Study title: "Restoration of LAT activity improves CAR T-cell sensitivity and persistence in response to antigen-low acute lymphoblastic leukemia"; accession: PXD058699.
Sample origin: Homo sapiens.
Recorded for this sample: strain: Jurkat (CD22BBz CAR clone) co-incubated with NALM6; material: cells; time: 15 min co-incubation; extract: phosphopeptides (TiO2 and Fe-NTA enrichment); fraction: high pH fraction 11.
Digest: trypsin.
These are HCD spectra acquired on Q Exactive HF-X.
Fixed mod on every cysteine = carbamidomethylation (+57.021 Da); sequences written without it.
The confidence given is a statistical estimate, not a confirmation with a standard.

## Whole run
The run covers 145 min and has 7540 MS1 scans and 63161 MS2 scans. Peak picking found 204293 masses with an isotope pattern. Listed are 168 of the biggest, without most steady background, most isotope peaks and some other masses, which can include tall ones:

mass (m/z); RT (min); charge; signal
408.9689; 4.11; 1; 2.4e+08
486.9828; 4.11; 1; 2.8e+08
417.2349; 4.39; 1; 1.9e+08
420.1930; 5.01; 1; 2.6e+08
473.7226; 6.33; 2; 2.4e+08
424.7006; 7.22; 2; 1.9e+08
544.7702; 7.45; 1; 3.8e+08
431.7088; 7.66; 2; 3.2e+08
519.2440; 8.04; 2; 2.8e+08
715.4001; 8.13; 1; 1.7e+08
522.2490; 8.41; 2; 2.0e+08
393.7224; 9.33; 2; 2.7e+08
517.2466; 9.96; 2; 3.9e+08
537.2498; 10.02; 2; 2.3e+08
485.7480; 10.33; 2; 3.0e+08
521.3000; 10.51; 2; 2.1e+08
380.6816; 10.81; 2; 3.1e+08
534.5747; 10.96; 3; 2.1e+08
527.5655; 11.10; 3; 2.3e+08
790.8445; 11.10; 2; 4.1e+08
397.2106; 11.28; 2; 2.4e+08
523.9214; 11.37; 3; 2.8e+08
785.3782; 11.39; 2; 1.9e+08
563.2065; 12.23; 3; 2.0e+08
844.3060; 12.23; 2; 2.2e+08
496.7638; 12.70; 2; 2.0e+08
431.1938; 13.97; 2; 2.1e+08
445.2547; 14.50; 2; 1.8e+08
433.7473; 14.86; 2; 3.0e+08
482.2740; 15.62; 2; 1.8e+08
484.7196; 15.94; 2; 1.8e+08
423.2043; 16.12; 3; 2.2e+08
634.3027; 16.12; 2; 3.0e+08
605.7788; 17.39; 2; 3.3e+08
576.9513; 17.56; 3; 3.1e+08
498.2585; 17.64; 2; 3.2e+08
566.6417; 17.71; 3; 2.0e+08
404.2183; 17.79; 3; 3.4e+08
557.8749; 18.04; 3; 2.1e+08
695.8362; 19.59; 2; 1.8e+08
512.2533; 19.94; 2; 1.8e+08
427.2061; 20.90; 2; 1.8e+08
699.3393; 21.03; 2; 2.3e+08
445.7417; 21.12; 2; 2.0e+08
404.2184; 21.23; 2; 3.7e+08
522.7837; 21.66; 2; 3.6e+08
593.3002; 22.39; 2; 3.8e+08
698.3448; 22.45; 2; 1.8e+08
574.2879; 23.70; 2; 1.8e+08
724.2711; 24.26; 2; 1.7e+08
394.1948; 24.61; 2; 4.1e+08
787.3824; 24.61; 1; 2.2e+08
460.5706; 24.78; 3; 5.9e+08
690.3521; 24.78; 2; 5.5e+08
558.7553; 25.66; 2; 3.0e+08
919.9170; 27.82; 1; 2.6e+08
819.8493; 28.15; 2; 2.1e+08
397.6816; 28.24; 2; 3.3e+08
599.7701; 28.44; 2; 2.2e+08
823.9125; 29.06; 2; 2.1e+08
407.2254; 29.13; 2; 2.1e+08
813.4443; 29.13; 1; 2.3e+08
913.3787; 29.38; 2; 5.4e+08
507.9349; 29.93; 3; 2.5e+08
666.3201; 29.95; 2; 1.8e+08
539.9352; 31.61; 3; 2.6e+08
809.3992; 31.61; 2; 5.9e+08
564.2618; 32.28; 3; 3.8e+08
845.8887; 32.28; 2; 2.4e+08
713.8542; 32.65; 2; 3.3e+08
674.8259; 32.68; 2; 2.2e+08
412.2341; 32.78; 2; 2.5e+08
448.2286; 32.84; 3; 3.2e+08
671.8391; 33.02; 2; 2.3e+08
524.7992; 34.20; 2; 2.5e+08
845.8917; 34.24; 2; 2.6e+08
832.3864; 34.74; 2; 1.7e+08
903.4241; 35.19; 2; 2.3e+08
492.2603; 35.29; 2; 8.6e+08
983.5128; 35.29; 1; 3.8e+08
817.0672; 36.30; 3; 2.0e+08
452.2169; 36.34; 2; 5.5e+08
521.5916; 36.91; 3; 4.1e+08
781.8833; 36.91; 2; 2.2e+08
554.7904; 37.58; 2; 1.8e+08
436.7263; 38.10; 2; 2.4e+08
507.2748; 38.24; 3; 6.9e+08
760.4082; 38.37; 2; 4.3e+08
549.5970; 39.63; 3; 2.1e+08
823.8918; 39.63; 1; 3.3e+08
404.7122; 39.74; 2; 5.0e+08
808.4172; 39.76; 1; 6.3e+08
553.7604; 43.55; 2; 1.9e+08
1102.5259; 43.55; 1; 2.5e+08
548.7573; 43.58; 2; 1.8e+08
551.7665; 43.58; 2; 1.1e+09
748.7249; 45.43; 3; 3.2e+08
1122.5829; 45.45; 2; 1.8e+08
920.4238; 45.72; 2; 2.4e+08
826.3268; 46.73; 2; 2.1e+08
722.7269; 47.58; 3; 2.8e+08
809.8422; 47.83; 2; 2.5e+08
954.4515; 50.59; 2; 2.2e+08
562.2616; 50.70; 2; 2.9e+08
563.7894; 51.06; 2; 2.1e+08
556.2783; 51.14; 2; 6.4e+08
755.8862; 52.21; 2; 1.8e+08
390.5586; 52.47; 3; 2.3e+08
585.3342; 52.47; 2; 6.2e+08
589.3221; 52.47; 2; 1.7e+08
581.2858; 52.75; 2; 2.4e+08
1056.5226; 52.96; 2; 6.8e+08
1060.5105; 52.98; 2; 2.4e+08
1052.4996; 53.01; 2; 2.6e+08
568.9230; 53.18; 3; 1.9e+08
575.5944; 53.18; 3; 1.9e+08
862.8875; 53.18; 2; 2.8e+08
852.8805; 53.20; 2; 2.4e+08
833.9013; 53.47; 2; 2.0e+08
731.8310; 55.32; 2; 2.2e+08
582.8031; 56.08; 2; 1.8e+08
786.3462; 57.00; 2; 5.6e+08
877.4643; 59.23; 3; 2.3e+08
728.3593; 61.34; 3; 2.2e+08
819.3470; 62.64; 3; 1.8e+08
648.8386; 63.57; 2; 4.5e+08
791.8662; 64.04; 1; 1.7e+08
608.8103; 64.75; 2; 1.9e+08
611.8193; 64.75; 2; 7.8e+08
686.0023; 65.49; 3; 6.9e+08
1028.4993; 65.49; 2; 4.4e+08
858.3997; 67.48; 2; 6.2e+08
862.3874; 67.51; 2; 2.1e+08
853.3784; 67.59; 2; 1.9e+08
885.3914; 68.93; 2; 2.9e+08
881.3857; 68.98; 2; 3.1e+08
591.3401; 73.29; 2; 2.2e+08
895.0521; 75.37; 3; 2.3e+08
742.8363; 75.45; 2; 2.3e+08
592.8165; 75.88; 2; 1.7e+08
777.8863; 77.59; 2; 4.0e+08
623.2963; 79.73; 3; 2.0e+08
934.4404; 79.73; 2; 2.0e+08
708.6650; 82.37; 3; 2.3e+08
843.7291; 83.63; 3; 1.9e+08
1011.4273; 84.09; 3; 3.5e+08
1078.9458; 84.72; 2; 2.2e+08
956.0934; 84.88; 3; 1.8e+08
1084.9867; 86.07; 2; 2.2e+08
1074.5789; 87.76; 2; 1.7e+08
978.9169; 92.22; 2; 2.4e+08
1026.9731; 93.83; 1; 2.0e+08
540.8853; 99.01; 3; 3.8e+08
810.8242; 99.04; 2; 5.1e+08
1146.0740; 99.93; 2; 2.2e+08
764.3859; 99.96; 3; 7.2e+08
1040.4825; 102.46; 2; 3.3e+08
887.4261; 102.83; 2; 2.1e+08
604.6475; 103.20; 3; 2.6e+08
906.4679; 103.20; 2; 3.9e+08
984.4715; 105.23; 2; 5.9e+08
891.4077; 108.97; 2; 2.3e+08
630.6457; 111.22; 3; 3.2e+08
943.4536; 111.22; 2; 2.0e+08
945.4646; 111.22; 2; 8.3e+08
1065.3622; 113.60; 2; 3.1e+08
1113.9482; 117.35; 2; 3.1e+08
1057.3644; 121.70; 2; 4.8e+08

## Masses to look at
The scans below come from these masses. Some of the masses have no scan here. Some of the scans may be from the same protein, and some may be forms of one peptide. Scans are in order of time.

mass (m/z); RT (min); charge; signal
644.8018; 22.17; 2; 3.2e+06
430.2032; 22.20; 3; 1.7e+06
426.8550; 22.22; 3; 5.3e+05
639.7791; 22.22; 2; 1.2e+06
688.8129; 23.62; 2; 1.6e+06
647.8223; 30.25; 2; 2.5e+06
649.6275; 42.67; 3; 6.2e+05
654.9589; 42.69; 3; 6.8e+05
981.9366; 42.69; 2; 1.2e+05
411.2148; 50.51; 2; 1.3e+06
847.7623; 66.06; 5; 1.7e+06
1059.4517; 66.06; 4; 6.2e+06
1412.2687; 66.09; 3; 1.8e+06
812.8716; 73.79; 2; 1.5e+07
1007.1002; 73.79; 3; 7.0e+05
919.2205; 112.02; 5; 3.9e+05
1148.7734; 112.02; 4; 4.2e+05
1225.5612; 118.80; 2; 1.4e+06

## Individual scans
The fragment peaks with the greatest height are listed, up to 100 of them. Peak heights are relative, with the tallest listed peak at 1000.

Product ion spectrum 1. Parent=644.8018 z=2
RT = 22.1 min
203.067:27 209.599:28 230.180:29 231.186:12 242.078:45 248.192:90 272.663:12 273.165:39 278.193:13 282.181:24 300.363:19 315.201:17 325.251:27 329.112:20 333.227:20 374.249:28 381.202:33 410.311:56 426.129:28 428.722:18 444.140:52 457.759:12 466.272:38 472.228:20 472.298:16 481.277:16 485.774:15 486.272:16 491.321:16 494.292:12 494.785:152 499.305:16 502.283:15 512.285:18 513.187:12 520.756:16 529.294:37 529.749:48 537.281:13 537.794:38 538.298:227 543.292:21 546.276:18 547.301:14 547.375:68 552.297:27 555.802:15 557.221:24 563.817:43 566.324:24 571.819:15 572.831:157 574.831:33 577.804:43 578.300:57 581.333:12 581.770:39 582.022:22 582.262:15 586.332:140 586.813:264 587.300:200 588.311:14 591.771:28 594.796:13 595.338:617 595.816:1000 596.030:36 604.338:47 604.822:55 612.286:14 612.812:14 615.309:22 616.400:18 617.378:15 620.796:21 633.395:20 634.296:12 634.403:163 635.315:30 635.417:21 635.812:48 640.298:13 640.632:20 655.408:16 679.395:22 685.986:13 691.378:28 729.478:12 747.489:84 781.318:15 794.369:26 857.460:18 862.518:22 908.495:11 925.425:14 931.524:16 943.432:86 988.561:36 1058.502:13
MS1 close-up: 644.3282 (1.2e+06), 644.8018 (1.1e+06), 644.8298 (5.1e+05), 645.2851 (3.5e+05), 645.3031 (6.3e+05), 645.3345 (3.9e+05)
Proposed sequence: DSGS[+79.9663]DLSHR[+6.0201]PK[+4.0251]
Match confidence: confident
Peak annotations: 248.192 [y2] | 410.311 [y3] | 547.375 [y4] | 634.403 [y5] | 747.489 [y6] | 374.249 [y6²⁺] | 862.518 [y7] | 203.067 [b2] | 230.180 [y2-H2O] | 616.400 [y5-H2O] | 617.378 [y5-NH3] | 729.478 [y6-H2O] | 466.272 [y8-H3PO4²⁺] | 988.561 [y9-H3PO4] | 494.785 [y9-H3PO4²⁺] | 538.298 [y10-H3PO4²⁺] | 242.078 [b3-H2O] | 329.112 [b4-H3PO4] | 444.140 [b5-H3PO4] | 557.221 [b6-H3PO4] | 781.318 [b8-H3PO4] | 943.432 [b9-H3PO4] | 595.816 [parent-H3PO4²⁺]

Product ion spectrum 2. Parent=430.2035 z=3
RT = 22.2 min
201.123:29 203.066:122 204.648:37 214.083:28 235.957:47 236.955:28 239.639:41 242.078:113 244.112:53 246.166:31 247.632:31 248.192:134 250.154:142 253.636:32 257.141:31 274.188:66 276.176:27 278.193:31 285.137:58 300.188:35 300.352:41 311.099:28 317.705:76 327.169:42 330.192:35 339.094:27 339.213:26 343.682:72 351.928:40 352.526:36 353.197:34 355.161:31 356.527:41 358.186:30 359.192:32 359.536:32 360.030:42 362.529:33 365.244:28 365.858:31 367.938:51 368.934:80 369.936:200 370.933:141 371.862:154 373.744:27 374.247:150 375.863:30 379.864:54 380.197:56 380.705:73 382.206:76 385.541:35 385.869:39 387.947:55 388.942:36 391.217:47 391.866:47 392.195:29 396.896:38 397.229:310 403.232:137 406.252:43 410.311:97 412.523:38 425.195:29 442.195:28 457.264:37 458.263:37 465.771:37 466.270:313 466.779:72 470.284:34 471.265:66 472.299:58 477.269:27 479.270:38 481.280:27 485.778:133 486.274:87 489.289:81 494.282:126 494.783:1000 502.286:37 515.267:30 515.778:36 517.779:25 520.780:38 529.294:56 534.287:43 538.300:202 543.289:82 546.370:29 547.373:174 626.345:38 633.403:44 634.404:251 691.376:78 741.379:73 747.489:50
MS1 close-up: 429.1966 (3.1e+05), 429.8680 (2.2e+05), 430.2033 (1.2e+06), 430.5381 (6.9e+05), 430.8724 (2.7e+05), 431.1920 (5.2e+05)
Same neutral mass as scan 1, in a different charge state and at about the same time. Shared peaks include scan 1's b2, y2, y3, y4, y5, y6 and y6²⁺.
Proposed sequence: DSGS[+79.9663]DLSHR[+6.0201]PK[+4.0251]
Match confidence: confident
Peak annotations: 248.192 [y2] | 410.311 [y3] | 547.373 [y4] | 274.188 [y4²⁺] | 634.404 [y5] | 317.705 [y5²⁺] | 747.489 [y6] | 374.247 [y6²⁺] | 515.267 [y8²⁺] | 203.066 [b2] | 365.244 [y6-H2O²⁺] | 466.270 [y8-H3PO4²⁺] | 494.783 [y9-H3PO4²⁺] | 538.300 [y10-H3PO4²⁺] | 242.078 [b3-H2O]

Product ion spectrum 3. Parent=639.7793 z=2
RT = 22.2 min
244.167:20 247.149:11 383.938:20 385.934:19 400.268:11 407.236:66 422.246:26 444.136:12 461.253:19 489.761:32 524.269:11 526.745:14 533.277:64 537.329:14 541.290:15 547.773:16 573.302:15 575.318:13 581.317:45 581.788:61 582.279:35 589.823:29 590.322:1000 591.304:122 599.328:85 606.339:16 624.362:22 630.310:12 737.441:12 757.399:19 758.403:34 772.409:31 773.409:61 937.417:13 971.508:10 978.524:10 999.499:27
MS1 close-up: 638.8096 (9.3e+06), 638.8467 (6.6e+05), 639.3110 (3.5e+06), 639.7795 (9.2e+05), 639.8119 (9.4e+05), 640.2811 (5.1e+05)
Against scan 2, the neutral mass is about 10.04 Da lighter. Moved by the same mass: scan 2's y3 to 400.268, y4 to 537.329, y5 to 624.362, y6 to 737.441.
Proposed sequence: DSGS[+79.9663]DLSHRPK
Match confidence: probable
Peak annotations: 244.167 [y2] | 400.268 [y3] | 537.329 [y4] | 624.362 [y5] | 737.441 [y6] | 461.253 [y8-H3PO4²⁺] | 978.524 [y9-H3PO4] | 489.761 [y9-H3PO4²⁺] | 533.277 [y10-H3PO4²⁺] | 444.136 [b5-H3PO4] | 937.417 [b9-H3PO4]

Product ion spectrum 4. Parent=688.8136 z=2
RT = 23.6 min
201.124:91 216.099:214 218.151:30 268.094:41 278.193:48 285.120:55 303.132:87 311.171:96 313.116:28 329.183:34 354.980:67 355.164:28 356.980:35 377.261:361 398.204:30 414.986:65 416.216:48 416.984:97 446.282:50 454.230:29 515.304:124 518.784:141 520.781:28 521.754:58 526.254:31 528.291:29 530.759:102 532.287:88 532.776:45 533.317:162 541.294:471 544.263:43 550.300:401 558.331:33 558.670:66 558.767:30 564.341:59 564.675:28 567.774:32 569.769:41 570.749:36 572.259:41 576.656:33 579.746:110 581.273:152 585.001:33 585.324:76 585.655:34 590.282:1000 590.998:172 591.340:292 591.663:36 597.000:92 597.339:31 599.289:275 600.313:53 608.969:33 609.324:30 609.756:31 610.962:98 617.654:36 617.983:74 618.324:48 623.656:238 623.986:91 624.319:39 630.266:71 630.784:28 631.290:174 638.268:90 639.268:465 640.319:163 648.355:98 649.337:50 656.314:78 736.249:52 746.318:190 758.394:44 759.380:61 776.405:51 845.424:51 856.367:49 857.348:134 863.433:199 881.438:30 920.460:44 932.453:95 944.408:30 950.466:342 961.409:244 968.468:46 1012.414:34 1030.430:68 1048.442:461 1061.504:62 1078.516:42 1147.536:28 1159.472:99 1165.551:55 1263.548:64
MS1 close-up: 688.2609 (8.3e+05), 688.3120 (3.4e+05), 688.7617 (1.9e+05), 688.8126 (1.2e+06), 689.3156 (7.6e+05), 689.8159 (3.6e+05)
Proposed sequence: LSQSSQDSS[+79.9663]PVR[+6.0201]
Match confidence: confident
Peak annotations: 377.261 [y3] | 544.263 [y4] | 631.290 [y5] | 961.409 [y8] | 1048.442 [y9] | 1263.548 [y11] | 201.124 [b2] | 329.183 [b3] | 416.216 [b4] | 446.282 [y4-H3PO4] | 526.254 [y4-H2O] | 533.317 [y5-H3PO4] | 776.405 [y7-H3PO4] | 856.367 [y7-H2O] | 857.348 [y7-NH3] | 863.433 [y8-H3PO4] | 950.466 [y9-H3PO4] | 1030.430 [y9-H2O] | 1078.516 [y10-H3PO4] | 1159.472 [y10-NH3] | 579.746 [y10-H2O²⁺] | 1165.551 [y11-H3PO4] | 311.171 [b3-H2O] | 398.204 [b4-H2O] | 285.120 [SQS-H2O internal] | 303.132 [SQS internal]

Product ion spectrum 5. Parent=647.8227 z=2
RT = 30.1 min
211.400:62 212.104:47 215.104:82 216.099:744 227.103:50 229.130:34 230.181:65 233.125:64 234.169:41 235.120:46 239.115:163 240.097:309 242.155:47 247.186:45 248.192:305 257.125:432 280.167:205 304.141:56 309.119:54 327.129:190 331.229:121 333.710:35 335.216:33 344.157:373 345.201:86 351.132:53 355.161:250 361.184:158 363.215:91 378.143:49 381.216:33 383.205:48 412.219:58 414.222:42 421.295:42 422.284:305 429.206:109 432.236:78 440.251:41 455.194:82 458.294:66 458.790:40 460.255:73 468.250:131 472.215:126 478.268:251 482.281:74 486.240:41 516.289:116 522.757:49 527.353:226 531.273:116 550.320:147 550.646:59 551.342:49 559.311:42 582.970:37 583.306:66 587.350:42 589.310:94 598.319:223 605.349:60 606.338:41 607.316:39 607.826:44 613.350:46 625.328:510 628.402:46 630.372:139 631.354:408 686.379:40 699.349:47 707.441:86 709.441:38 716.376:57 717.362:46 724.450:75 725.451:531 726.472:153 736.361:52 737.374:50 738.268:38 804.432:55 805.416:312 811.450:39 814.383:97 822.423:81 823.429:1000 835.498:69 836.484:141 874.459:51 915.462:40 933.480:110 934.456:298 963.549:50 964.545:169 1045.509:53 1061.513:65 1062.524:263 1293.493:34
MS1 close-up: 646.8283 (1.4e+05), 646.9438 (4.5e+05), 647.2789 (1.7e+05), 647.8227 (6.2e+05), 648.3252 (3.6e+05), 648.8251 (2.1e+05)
Proposed sequence: SQQQPTPVT[+79.9663]PK[+4.0251]
Match confidence: confident
Peak annotations: 248.192 [y2] | 429.206 [y3] | 625.328 [y5] | 823.429 [y7] | 412.219 [y7²⁺] | 216.099 [b2] | 344.157 [b3] | 472.215 [b4] | 230.181 [y2-H2O] | 331.229 [y3-H3PO4] | 527.353 [y5-H3PO4] | 607.316 [y5-H2O] | 628.402 [y6-H3PO4] | 725.451 [y7-H3PO4] | 805.416 [y7-H2O] | 933.480 [y8-H2O] | 934.456 [y8-NH3] | 1062.524 [y9-NH3] | 531.273 [y9-H2O²⁺] | 327.129 [b3-NH3] | 455.194 [b4-NH3] | 229.130 [QQ-CO internal] | 257.125 [QQ internal] | 378.143 [PVT[+79.9663] internal]

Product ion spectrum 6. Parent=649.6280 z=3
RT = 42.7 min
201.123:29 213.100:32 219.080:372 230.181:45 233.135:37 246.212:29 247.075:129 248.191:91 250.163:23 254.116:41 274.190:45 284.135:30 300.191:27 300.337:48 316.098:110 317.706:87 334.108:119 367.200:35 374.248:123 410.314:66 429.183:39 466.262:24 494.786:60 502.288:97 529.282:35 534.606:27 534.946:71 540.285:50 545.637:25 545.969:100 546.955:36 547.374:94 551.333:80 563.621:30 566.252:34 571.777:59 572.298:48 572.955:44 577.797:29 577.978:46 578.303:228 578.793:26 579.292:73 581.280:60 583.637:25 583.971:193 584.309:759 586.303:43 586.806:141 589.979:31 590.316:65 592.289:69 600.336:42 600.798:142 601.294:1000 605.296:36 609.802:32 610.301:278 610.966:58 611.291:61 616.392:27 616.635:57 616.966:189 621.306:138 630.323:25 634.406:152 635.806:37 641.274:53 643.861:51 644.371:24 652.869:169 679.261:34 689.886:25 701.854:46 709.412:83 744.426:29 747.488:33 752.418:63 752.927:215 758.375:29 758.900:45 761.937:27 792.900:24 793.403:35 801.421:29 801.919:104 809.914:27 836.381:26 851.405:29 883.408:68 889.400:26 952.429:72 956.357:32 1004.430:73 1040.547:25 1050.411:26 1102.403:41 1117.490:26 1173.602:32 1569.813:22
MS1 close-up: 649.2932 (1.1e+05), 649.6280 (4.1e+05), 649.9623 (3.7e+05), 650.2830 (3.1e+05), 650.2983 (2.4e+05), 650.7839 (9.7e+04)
Compared with scan 1, the neutral mass is about 658.27 Da heavier. The peaks in common include scan 1's y2, y3, y4, y5, y6 and y6²⁺.
Proposed sequence: DMSLK[+4.0251]DS[+79.9663]GS[+79.9663]DLSHR[+6.0201]PK[+4.0251]
Match confidence: confident
Peak annotations: 248.191 [y2] | 410.314 [y3] | 547.374 [y4] | 274.190 [y4²⁺] | 634.406 [y5] | 317.706 [y5²⁺] | 747.488 [y6] | 374.248 [y6²⁺] | 247.075 [b2] | 334.108 [b3] | 230.181 [y2-H2O] | 616.392 [y5-H2O] | 494.786 [y9-H3PO4²⁺] | 701.854 [y12-H3PO4²⁺] | 801.919 [y14-H3PO4²⁺] | 316.098 [b3-H2O] | 429.183 [b4-H2O] | 1102.403 [b10-H3PO4] | 219.080 [a2] | 616.966 [parent-H3PO4³⁺]

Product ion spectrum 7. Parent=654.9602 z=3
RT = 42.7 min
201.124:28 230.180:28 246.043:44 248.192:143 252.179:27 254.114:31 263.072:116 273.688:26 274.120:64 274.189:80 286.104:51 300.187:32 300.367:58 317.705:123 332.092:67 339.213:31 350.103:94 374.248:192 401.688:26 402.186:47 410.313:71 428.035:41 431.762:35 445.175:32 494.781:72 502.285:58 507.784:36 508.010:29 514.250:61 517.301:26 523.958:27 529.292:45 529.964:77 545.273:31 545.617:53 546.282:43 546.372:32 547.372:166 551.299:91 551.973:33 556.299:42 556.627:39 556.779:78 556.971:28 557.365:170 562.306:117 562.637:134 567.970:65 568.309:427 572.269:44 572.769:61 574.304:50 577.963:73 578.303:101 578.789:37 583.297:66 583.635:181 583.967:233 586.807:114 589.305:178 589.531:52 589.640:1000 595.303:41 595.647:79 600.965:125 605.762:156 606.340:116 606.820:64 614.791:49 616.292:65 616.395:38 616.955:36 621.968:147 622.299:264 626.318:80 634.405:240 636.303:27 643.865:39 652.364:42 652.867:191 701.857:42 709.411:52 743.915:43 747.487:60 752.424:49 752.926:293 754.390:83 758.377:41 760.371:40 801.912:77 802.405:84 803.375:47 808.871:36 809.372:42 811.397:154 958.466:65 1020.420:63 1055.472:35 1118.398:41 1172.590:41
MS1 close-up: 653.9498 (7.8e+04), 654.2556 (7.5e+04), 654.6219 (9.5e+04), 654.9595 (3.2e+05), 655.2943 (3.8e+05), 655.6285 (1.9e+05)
Against scan 6, the neutral mass is about 16.00 Da heavier. Recurring here: scan 6's y2, y3, y4, y4²⁺, y5, y5²⁺, y6 and y6²⁺. Moved by the same mass: scan 6's b2 to 263.072, b3 to 350.103.
Proposed sequence: DM[+15.9949]SLK[+4.0251]DS[+79.9663]GS[+79.9663]DLSHR[+6.0201]PK[+4.0251]
Match confidence: confident
Peak annotations: 248.192 [y2] | 410.313 [y3] | 547.372 [y4] | 274.189 [y4²⁺] | 634.405 [y5] | 317.705 [y5²⁺] | 747.487 [y6] | 374.248 [y6²⁺] | 431.762 [y7²⁺] | 263.072 [b2] | 350.103 [b3] | 595.303 [b5] | 230.180 [y2-H2O] | 616.395 [y5-H2O] | 494.781 [y9-H3PO4²⁺] | 701.857 [y12-H3PO4²⁺] | 801.912 [y14-H3PO4²⁺] | 286.104 [b3-CH4SO] | 332.092 [b3-H2O] | 445.175 [b4-H2O] | 1118.398 [b10-H3PO4] | 622.299 [parent-H3PO4³⁺]

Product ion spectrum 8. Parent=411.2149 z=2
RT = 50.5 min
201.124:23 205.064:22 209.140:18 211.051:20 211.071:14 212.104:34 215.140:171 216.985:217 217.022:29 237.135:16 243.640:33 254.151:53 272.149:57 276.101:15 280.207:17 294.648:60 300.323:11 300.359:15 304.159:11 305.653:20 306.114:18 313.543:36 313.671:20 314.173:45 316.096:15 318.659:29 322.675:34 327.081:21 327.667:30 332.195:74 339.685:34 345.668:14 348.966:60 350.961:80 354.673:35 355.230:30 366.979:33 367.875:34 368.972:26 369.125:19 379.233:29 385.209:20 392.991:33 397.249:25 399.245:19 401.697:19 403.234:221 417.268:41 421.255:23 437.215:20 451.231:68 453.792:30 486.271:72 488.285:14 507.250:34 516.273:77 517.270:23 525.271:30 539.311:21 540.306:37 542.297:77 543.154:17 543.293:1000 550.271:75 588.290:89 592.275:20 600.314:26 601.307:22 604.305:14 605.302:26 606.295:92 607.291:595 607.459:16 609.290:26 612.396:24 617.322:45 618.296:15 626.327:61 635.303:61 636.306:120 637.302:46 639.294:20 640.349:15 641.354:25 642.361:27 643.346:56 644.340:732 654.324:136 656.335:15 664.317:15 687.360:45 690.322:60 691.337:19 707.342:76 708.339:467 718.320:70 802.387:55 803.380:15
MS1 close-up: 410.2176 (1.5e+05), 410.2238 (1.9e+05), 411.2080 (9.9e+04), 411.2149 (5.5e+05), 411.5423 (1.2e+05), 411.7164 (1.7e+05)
Proposed sequence: ITGM[+15.9949]VER
Match confidence: likely
Peak annotations: 304.159 [y2] | 403.234 [y3] | 550.271 [y4] | 607.291 [y5] | 708.339 [y6] | 354.673 [y6²⁺] | 215.140 [b2] | 486.271 [y4-CH4SO] | 543.293 [y5-CH4SO] | 644.340 [y6-CH4SO] | 690.322 [y6-H2O] | 322.675 [y6-CH4SO²⁺] | 345.668 [y6-H2O²⁺] | 254.151 [b3-H2O] | 306.114 [TGM[+15.9949] internal]

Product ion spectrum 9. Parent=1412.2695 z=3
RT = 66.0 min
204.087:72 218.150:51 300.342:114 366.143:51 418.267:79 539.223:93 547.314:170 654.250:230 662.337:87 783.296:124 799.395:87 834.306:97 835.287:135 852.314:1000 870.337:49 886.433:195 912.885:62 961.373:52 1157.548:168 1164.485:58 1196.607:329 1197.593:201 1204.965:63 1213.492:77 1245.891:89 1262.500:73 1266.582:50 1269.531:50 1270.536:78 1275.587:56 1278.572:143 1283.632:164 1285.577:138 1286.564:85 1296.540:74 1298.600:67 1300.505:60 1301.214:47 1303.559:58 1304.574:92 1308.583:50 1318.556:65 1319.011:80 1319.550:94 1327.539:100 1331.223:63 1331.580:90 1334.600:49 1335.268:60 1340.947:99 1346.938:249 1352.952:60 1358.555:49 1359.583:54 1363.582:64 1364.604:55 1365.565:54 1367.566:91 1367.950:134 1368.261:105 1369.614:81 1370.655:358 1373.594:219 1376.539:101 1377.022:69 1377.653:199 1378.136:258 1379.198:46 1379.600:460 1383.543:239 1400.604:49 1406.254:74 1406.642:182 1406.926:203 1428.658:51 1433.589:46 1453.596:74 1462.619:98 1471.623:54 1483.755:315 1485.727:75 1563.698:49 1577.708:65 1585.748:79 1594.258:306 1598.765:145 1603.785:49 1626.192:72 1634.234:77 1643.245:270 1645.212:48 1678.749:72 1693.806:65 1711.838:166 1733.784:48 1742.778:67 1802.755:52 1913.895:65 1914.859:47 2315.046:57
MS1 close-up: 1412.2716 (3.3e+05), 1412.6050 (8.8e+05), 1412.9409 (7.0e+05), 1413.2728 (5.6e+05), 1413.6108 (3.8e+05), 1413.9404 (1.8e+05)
Proposed sequence: NTADHDES[+79.9663]PPRT[+79.9663]PTGNAPSSESDIDISSPNVSHDESIAK
Match confidence: probable
Other contenders: NTADHDES[+79.9663]PPRTPT[+79.9663]GNAPSSESDIDISSPNVSHDESIAK - unlikely
Peak annotations under the best match: 218.150 [y2] | 418.267 [y4] | 547.314 [y5] | 662.337 [y6] | 799.395 [y7] | 886.433 [y8] | 1196.607 [y11] | 1283.632 [y12] | 1370.655 [y13] | 1483.755 [y14] | 1598.765 [y15] | 1711.838 [y16] | 1913.895 [y18] | 1157.548 [y22²⁺] | 1278.572 [y25²⁺] | 1377.653 [y27²⁺] | 1643.245 [y31²⁺] | 539.223 [b5] | 654.250 [b6] | 783.296 [b7] | 1300.505 [b11] | 961.373 [b17²⁺] | 1204.965 [b22²⁺] | 1319.011 [b24²⁺] | 1376.539 [b25²⁺] | 1266.582 [y12-NH3] | 1693.806 [y16-H2O] | 1585.748 [y30-H2O²⁺] | 1594.258 [y31-H3PO4²⁺] | 1634.234 [y31-H2O²⁺] | 852.314 [b8-H3PO4] | 1383.543 [b12-H3PO4] | 1213.492 [b23-H3PO4²⁺] | 1327.539 [b25-H3PO4²⁺] | 1626.192 [b31-H3PO4²⁺] | 1379.600 [parent-H3PO4³⁺] | 1406.254 [parent-H2O³⁺]

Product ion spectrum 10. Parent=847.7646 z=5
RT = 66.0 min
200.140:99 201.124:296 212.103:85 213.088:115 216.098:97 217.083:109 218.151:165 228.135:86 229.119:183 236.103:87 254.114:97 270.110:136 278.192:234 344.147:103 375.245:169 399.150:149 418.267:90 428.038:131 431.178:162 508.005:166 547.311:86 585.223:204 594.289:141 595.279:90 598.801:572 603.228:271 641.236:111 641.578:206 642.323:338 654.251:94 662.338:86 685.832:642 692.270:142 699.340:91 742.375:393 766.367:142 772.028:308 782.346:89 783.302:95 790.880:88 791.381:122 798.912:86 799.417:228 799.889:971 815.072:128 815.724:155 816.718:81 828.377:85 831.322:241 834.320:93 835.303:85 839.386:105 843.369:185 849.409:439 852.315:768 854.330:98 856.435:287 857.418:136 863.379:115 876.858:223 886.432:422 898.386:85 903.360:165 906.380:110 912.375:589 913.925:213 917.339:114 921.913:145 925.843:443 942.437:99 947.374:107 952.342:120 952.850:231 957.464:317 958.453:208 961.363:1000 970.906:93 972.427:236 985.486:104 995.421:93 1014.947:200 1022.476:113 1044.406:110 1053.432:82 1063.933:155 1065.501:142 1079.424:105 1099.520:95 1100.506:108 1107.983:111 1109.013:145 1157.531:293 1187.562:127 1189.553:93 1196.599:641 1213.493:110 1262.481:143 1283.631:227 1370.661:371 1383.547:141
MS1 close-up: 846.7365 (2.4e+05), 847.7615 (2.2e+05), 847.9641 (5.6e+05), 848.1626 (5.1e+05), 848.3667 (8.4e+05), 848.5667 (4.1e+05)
Same neutral mass as scan 9, at another charge and at about the same time. The peaks in common include scan 9's y4, y5, y6, y8, y11, y12, y13 and y22²⁺.
Proposed sequence: NTADHDES[+79.9663]PPRT[+79.9663]PTGNAPSSESDIDISSPNVSHDESIAK
Match confidence: probable
Other contenders: NTADHDES[+79.9663]PPRTPT[+79.9663]GNAPSSESDIDISSPNVSHDESIAK - unlikely
Peak annotations under the best match: 218.151 [y2] | 418.267 [y4] | 547.311 [y5] | 662.338 [y6] | 886.432 [y8] | 985.486 [y9] | 1196.599 [y11] | 598.801 [y11²⁺] | 1283.631 [y12] | 642.323 [y12²⁺] | 1370.661 [y13] | 685.832 [y13²⁺] | 742.375 [y14²⁺] | 799.889 [y15²⁺] | 856.435 [y16²⁺] | 957.464 [y18²⁺] | 1065.501 [y20²⁺] | 1109.013 [y21²⁺] | 1157.531 [y22²⁺] | 772.028 [y22³⁺] | 216.098 [b2] | 654.251 [b6] | 783.302 [b7] | 925.843 [b16²⁺] | 961.363 [b17²⁺] | 641.236 [b17³⁺] | 1262.481 [b23²⁺] | 200.140 [y2-H2O] | 201.124 [y2-NH3] | 790.880 [y15-H2O²⁺] | 791.381 [y15-NH3²⁺] | 1100.506 [y21-NH3²⁺] | 852.315 [b8-H3PO4] | 1383.547 [b12-H3PO4] | 692.270 [b12-H3PO4²⁺] | 876.858 [b16-H3PO4²⁺] | 917.339 [b16-NH3²⁺] | 912.375 [b17-H3PO4²⁺] | 952.850 [b17-NH3²⁺] | 1044.406 [b19-H2O²⁺] | 1213.493 [b23-H3PO4²⁺] | 212.103 [PN internal] | 217.083 [SE internal] | 229.119 [DI internal] | 344.147 [DID internal] | 431.178 [SDID internal] | 603.228 [PSSESD internal]

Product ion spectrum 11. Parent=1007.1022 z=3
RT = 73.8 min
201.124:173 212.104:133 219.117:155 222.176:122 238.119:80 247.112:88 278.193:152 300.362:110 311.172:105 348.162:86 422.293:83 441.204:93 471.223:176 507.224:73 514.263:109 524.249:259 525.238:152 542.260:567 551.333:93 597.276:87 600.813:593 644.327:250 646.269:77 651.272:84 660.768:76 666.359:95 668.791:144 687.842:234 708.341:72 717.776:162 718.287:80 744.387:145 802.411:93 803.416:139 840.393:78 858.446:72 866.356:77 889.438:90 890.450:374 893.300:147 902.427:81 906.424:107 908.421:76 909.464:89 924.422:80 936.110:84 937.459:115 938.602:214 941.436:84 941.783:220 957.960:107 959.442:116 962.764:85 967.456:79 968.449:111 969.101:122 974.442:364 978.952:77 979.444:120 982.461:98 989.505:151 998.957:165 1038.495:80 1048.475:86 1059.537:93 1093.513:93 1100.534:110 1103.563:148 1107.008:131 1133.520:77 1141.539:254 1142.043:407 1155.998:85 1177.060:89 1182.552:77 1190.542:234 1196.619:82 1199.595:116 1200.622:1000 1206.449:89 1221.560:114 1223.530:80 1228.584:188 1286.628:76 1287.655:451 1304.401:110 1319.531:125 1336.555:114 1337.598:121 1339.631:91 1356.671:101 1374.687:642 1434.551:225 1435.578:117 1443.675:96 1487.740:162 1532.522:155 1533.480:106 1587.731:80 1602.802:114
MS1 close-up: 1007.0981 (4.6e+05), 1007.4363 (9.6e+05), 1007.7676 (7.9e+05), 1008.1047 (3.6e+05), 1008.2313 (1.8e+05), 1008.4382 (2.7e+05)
Proposed sequence: TPTGNAPSS[+79.9663]ES[+79.9663]DIDISSPNVSHDESIAK[+4.0251]
Match confidence: possible
Other contenders: TPTGNAPS[+79.9663]S[+79.9663]ESDIDISSPNVSHDESIAK[+4.0251] - unlikely; TPTGNAPS[+79.9663]SES[+79.9663]DIDISSPNVSHDESIAK[+4.0251] - unlikely
Peak annotations under the best match: 222.176 [y2] | 422.293 [y4] | 551.333 [y5] | 666.359 [y6] | 803.416 [y7] | 890.450 [y8] | 989.505 [y9] | 1103.563 [y10] | 1200.622 [y11] | 600.813 [y11²⁺] | 1287.655 [y12] | 644.327 [y12²⁺] | 1374.687 [y13] | 687.842 [y13²⁺] | 1487.740 [y14] | 744.387 [y14²⁺] | 1602.802 [y15] | 858.446 [y16²⁺] | 471.223 [b5] | 542.260 [b6] | 1304.401 [b12] | 1532.522 [b14] | 1356.671 [y13-H2O] | 1190.542 [y22-H3PO4²⁺] | 524.249 [b6-H2O] | 525.238 [b6-NH3] | 708.341 [b8-H2O] | 924.422 [b10-H3PO4] | 1206.449 [b12-H3PO4] | 1319.531 [b13-H3PO4] | 1434.551 [b14-H3PO4] | 514.263 [a6] | 974.442 [parent-H3PO4³⁺] | 201.124 [IS internal] | 212.104 [PN internal] | 311.172 [PNV internal]

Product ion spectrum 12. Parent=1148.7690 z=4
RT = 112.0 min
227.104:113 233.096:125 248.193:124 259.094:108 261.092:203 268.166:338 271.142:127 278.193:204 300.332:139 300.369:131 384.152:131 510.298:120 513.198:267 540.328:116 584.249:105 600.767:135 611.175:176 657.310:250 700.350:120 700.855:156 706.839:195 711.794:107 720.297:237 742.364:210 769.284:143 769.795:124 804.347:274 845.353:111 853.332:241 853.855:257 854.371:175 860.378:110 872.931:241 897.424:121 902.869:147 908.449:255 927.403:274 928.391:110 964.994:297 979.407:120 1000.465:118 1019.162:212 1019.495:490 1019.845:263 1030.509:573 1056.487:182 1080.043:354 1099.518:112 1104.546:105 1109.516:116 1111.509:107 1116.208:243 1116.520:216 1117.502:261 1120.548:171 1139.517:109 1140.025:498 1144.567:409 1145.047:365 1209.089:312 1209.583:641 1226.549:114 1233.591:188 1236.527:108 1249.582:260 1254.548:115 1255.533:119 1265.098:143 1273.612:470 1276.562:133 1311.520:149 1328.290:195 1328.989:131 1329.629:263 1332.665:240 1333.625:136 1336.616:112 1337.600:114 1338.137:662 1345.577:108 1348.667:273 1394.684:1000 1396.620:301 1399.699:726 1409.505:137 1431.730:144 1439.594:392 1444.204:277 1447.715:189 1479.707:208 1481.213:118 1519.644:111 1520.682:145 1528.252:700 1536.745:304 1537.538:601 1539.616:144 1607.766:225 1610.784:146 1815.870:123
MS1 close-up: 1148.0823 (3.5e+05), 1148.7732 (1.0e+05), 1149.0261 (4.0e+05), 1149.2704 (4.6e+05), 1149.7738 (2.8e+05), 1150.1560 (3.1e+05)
Proposed sequence: ADS[+79.9663]QEPSHFDSQQPAVLEEEEVMIAHAHPQEVYNEYVPR[+6.0201]
Match confidence: probable
Peak annotations: 278.193 [y2] | 540.328 [y4] | 1399.699 [y11] | 700.350 [y11²⁺] | 1536.745 [y12] | 872.931 [y14²⁺] | 1815.870 [y15] | 908.449 [y15²⁺] | 964.994 [y16²⁺] | 1030.509 [y17²⁺] | 1080.043 [y18²⁺] | 1144.567 [y19²⁺] | 1209.089 [y20²⁺] | 1273.612 [y21²⁺] | 1338.137 [y22²⁺] | 1394.684 [y23²⁺] | 1444.204 [y24²⁺] | 1479.707 [y25²⁺] | 1528.252 [y26²⁺] | 1019.162 [y26³⁺] | 1104.546 [y28³⁺] | 611.175 [b5] | 1409.505 [b12] | 1537.538 [b13] | 769.284 [b13²⁺] | 853.332 [b15²⁺] | 902.869 [b16²⁺] | 1265.098 [y21-NH3²⁺] | 1329.629 [y22-NH3²⁺] | 384.152 [b4-H3PO4] | 513.198 [b5-H3PO4] | 1311.520 [b12-H3PO4] | 1439.594 [b13-H3PO4] | 720.297 [b13-H3PO4²⁺] | 804.347 [b15-H3PO4²⁺] | 1519.644 [b27-H2O²⁺] | 227.104 [EP internal] | 259.094 [EE internal] | 268.166 [PAV internal] | 584.249 [PSHFD internal] | 700.855 [y11²⁺ 13C] | 1019.495 [y26³⁺ 13C] | 1209.583 [y20²⁺ 13C]

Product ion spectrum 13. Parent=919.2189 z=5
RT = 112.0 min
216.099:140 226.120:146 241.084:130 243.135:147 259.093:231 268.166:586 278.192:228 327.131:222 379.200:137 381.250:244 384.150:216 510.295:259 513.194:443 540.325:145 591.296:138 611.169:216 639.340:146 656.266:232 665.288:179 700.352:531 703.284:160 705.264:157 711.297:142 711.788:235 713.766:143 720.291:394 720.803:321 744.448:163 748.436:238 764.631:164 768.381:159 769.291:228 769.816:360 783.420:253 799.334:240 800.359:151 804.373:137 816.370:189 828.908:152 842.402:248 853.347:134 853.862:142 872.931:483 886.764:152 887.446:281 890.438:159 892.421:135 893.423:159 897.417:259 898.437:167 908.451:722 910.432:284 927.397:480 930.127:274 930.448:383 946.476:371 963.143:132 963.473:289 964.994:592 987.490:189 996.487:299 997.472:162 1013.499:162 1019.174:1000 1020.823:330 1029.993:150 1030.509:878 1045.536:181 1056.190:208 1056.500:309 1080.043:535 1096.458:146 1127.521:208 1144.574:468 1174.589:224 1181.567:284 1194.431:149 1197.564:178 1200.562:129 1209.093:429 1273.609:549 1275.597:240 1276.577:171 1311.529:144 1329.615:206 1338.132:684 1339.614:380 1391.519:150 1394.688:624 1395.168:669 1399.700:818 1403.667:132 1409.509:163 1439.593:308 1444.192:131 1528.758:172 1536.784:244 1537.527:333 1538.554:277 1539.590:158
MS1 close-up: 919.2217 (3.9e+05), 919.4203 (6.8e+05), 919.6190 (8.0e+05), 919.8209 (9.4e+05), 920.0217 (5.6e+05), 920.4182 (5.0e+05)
Same neutral mass as scan 12, in a different charge state and at about the same time. The peaks in common include scan 12's y18²⁺, y19²⁺, y20²⁺, y21²⁺, y22²⁺, y23²⁺, y24²⁺ and y26³⁺.
Proposed sequence: ADS[+79.9663]QEPSHFDSQQPAVLEEEEVMIAHAHPQEVYNEYVPR[+6.0201]
Match confidence: probable
Peak annotations: 278.192 [y2] | 540.325 [y4] | 783.420 [y6] | 946.476 [y7] | 1045.536 [y8] | 1174.589 [y9] | 1399.700 [y11] | 700.352 [y11²⁺] | 1536.784 [y12] | 872.931 [y14²⁺] | 908.451 [y15²⁺] | 964.994 [y16²⁺] | 1030.509 [y17²⁺] | 1080.043 [y18²⁺] | 1144.574 [y19²⁺] | 1209.093 [y20²⁺] | 1273.609 [y21²⁺] | 1338.132 [y22²⁺] | 892.421 [y22³⁺] | 1394.688 [y23²⁺] | 930.127 [y23³⁺] | 1444.192 [y24²⁺] | 963.143 [y24³⁺] | 1019.174 [y26³⁺] | 611.169 [b5] | 1194.431 [b10] | 1409.509 [b12] | 705.264 [b12²⁺] | 769.291 [b13²⁺] | 1200.562 [y20-NH3²⁺] | 1329.615 [y22-NH3²⁺] | 384.150 [b4-H3PO4] | 513.194 [b5-H3PO4] | 1311.529 [b12-H3PO4] | 656.266 [b12-H3PO4²⁺] | 1439.593 [b13-H3PO4] | 720.291 [b13-H3PO4²⁺] | 853.862 [b16-H3PO4²⁺] | 910.432 [b17-H3PO4²⁺] | 216.099 [SQ internal] | 226.120 [QP internal] | 241.084 [EE-H2O internal] | 243.135 [LE internal] | 259.093 [EE internal] | 268.166 [PAV internal] | 381.250 [PAVL internal] | 510.295 [PAVLE internal] | 639.340 [PAVLEE internal] | 963.473 [y24³⁺ 13C]

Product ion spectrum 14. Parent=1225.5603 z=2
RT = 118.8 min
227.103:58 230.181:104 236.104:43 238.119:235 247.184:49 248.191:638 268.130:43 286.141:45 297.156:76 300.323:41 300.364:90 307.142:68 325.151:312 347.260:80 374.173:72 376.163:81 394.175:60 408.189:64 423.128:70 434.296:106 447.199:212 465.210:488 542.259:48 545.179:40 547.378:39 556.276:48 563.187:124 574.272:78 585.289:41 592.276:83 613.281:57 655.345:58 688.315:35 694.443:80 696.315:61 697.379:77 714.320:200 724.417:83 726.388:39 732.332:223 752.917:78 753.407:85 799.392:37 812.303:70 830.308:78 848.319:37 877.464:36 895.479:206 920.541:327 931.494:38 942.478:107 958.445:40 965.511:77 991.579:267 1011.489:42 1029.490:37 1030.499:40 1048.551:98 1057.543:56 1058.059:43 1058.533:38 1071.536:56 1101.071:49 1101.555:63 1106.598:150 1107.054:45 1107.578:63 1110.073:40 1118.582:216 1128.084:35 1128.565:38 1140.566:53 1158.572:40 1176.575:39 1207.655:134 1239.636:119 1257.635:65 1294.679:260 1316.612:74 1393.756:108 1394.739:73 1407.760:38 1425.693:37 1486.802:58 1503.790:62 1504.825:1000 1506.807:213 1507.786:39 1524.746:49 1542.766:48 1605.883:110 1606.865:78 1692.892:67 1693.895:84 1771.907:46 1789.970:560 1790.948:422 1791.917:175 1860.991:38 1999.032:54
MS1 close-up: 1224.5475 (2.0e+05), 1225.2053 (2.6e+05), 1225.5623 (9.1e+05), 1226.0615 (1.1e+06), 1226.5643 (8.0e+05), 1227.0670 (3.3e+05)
Proposed sequence: S[+79.9663]APSS[+79.9663]APSTPLSTDAPEFLSVPK[+4.0251]
Match confidence: probable
Other contenders: SAPS[+79.9663]S[+79.9663]APSTPLSTDAPEFLSVPK[+4.0251] - unlikely
Peak annotations under the best match: 248.191 [y2] | 347.260 [y3] | 434.296 [y4] | 547.378 [y5] | 694.443 [y6] | 920.541 [y8] | 991.579 [y9] | 1106.598 [y10] | 1207.655 [y11] | 1294.679 [y12] | 1407.760 [y13] | 1504.825 [y14] | 752.917 [y14²⁺] | 1605.883 [y15] | 1692.892 [y16] | 1789.970 [y17] | 895.479 [y17²⁺] | 1860.991 [y18] | 423.128 [b4] | 230.181 [y2-H2O] | 1486.802 [y14-H2O] | 965.511 [y19-H3PO4²⁺] | 1057.543 [y21-H3PO4²⁺] | 238.119 [b3-H3PO4] | 325.151 [b4-H3PO4] | 563.187 [b6-H3PO4] | 848.319 [b9-H3PO4] | 1176.575 [parent-H3PO4²⁺] | 227.103 [PE internal] | 268.130 [PST-H2O internal] | 286.141 [PST internal] | 374.173 [PEF internal] | 585.289 [PLSTDA internal] | 1693.895 [y16 13C]

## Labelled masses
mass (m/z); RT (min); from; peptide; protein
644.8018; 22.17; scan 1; DSGS[+79.9663]DLSHR[+6.0201]PK[+4.0251]; KAT7
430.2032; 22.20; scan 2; DSGS[+79.9663]DLSHR[+6.0201]PK[+4.0251]; KAT7
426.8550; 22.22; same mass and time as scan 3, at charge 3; DSGS[+79.9663]DLSHRPK; KAT7
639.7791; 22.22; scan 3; DSGS[+79.9663]DLSHRPK; KAT7
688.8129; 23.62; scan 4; LSQSSQDSS[+79.9663]PVR[+6.0201]; KAT7
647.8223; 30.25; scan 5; SQQQPTPVT[+79.9663]PK[+4.0251]; KAT7
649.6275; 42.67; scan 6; DMSLK[+4.0251]DS[+79.9663]GS[+79.9663]DLSHR[+6.0201]PK[+4.0251]; KAT7
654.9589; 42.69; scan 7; DM[+15.9949]SLK[+4.0251]DS[+79.9663]GS[+79.9663]DLSHR[+6.0201]PK[+4.0251]; KAT7
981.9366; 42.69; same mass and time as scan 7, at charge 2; DM[+15.9949]SLK[+4.0251]DS[+79.9663]GS[+79.9663]DLSHR[+6.0201]PK[+4.0251]; KAT7
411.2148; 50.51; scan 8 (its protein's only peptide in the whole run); ITGM[+15.9949]VER (uncertain); OGG1, if the peptide is right (rests on one peptide)
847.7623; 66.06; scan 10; NTADHDES[+79.9663]PPRT[+79.9663]PTGNAPSSESDIDISSPNVSHDESIAK (site uncertain); KAT7
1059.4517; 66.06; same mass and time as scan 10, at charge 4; NTADHDES[+79.9663]PPRT[+79.9663]PTGNAPSSESDIDISSPNVSHDESIAK (site uncertain); KAT7
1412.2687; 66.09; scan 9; NTADHDES[+79.9663]PPRT[+79.9663]PTGNAPSSESDIDISSPNVSHDESIAK (site uncertain); KAT7
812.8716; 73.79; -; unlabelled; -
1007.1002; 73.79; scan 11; TPTGNAPSS[+79.9663]ES[+79.9663]DIDISSPNVSHDESIAK[+4.0251] (site uncertain); KAT7
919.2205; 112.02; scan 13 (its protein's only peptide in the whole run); ADS[+79.9663]QEPSHFDSQQPAVLEEEEVMIAHAHPQEVYNEYVPR[+6.0201]; SLC39A6 (rests on one peptide)
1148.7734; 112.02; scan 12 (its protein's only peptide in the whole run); ADS[+79.9663]QEPSHFDSQQPAVLEEEEVMIAHAHPQEVYNEYVPR[+6.0201]; SLC39A6 (rests on one peptide)
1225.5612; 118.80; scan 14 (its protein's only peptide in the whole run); S[+79.9663]APSS[+79.9663]APSTPLSTDAPEFLSVPK[+4.0251] (site uncertain); PITPNC1 (rests on one peptide)

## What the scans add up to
- Scans 1, 2, 3, 4, 5, 6, 7, 9, 10 and 11: 6 peptides of Histone acetyltransferase KAT7 (KAT7, O95251). These scans cover residues 49-60, 80-90 and 117-171 of its 611 residues.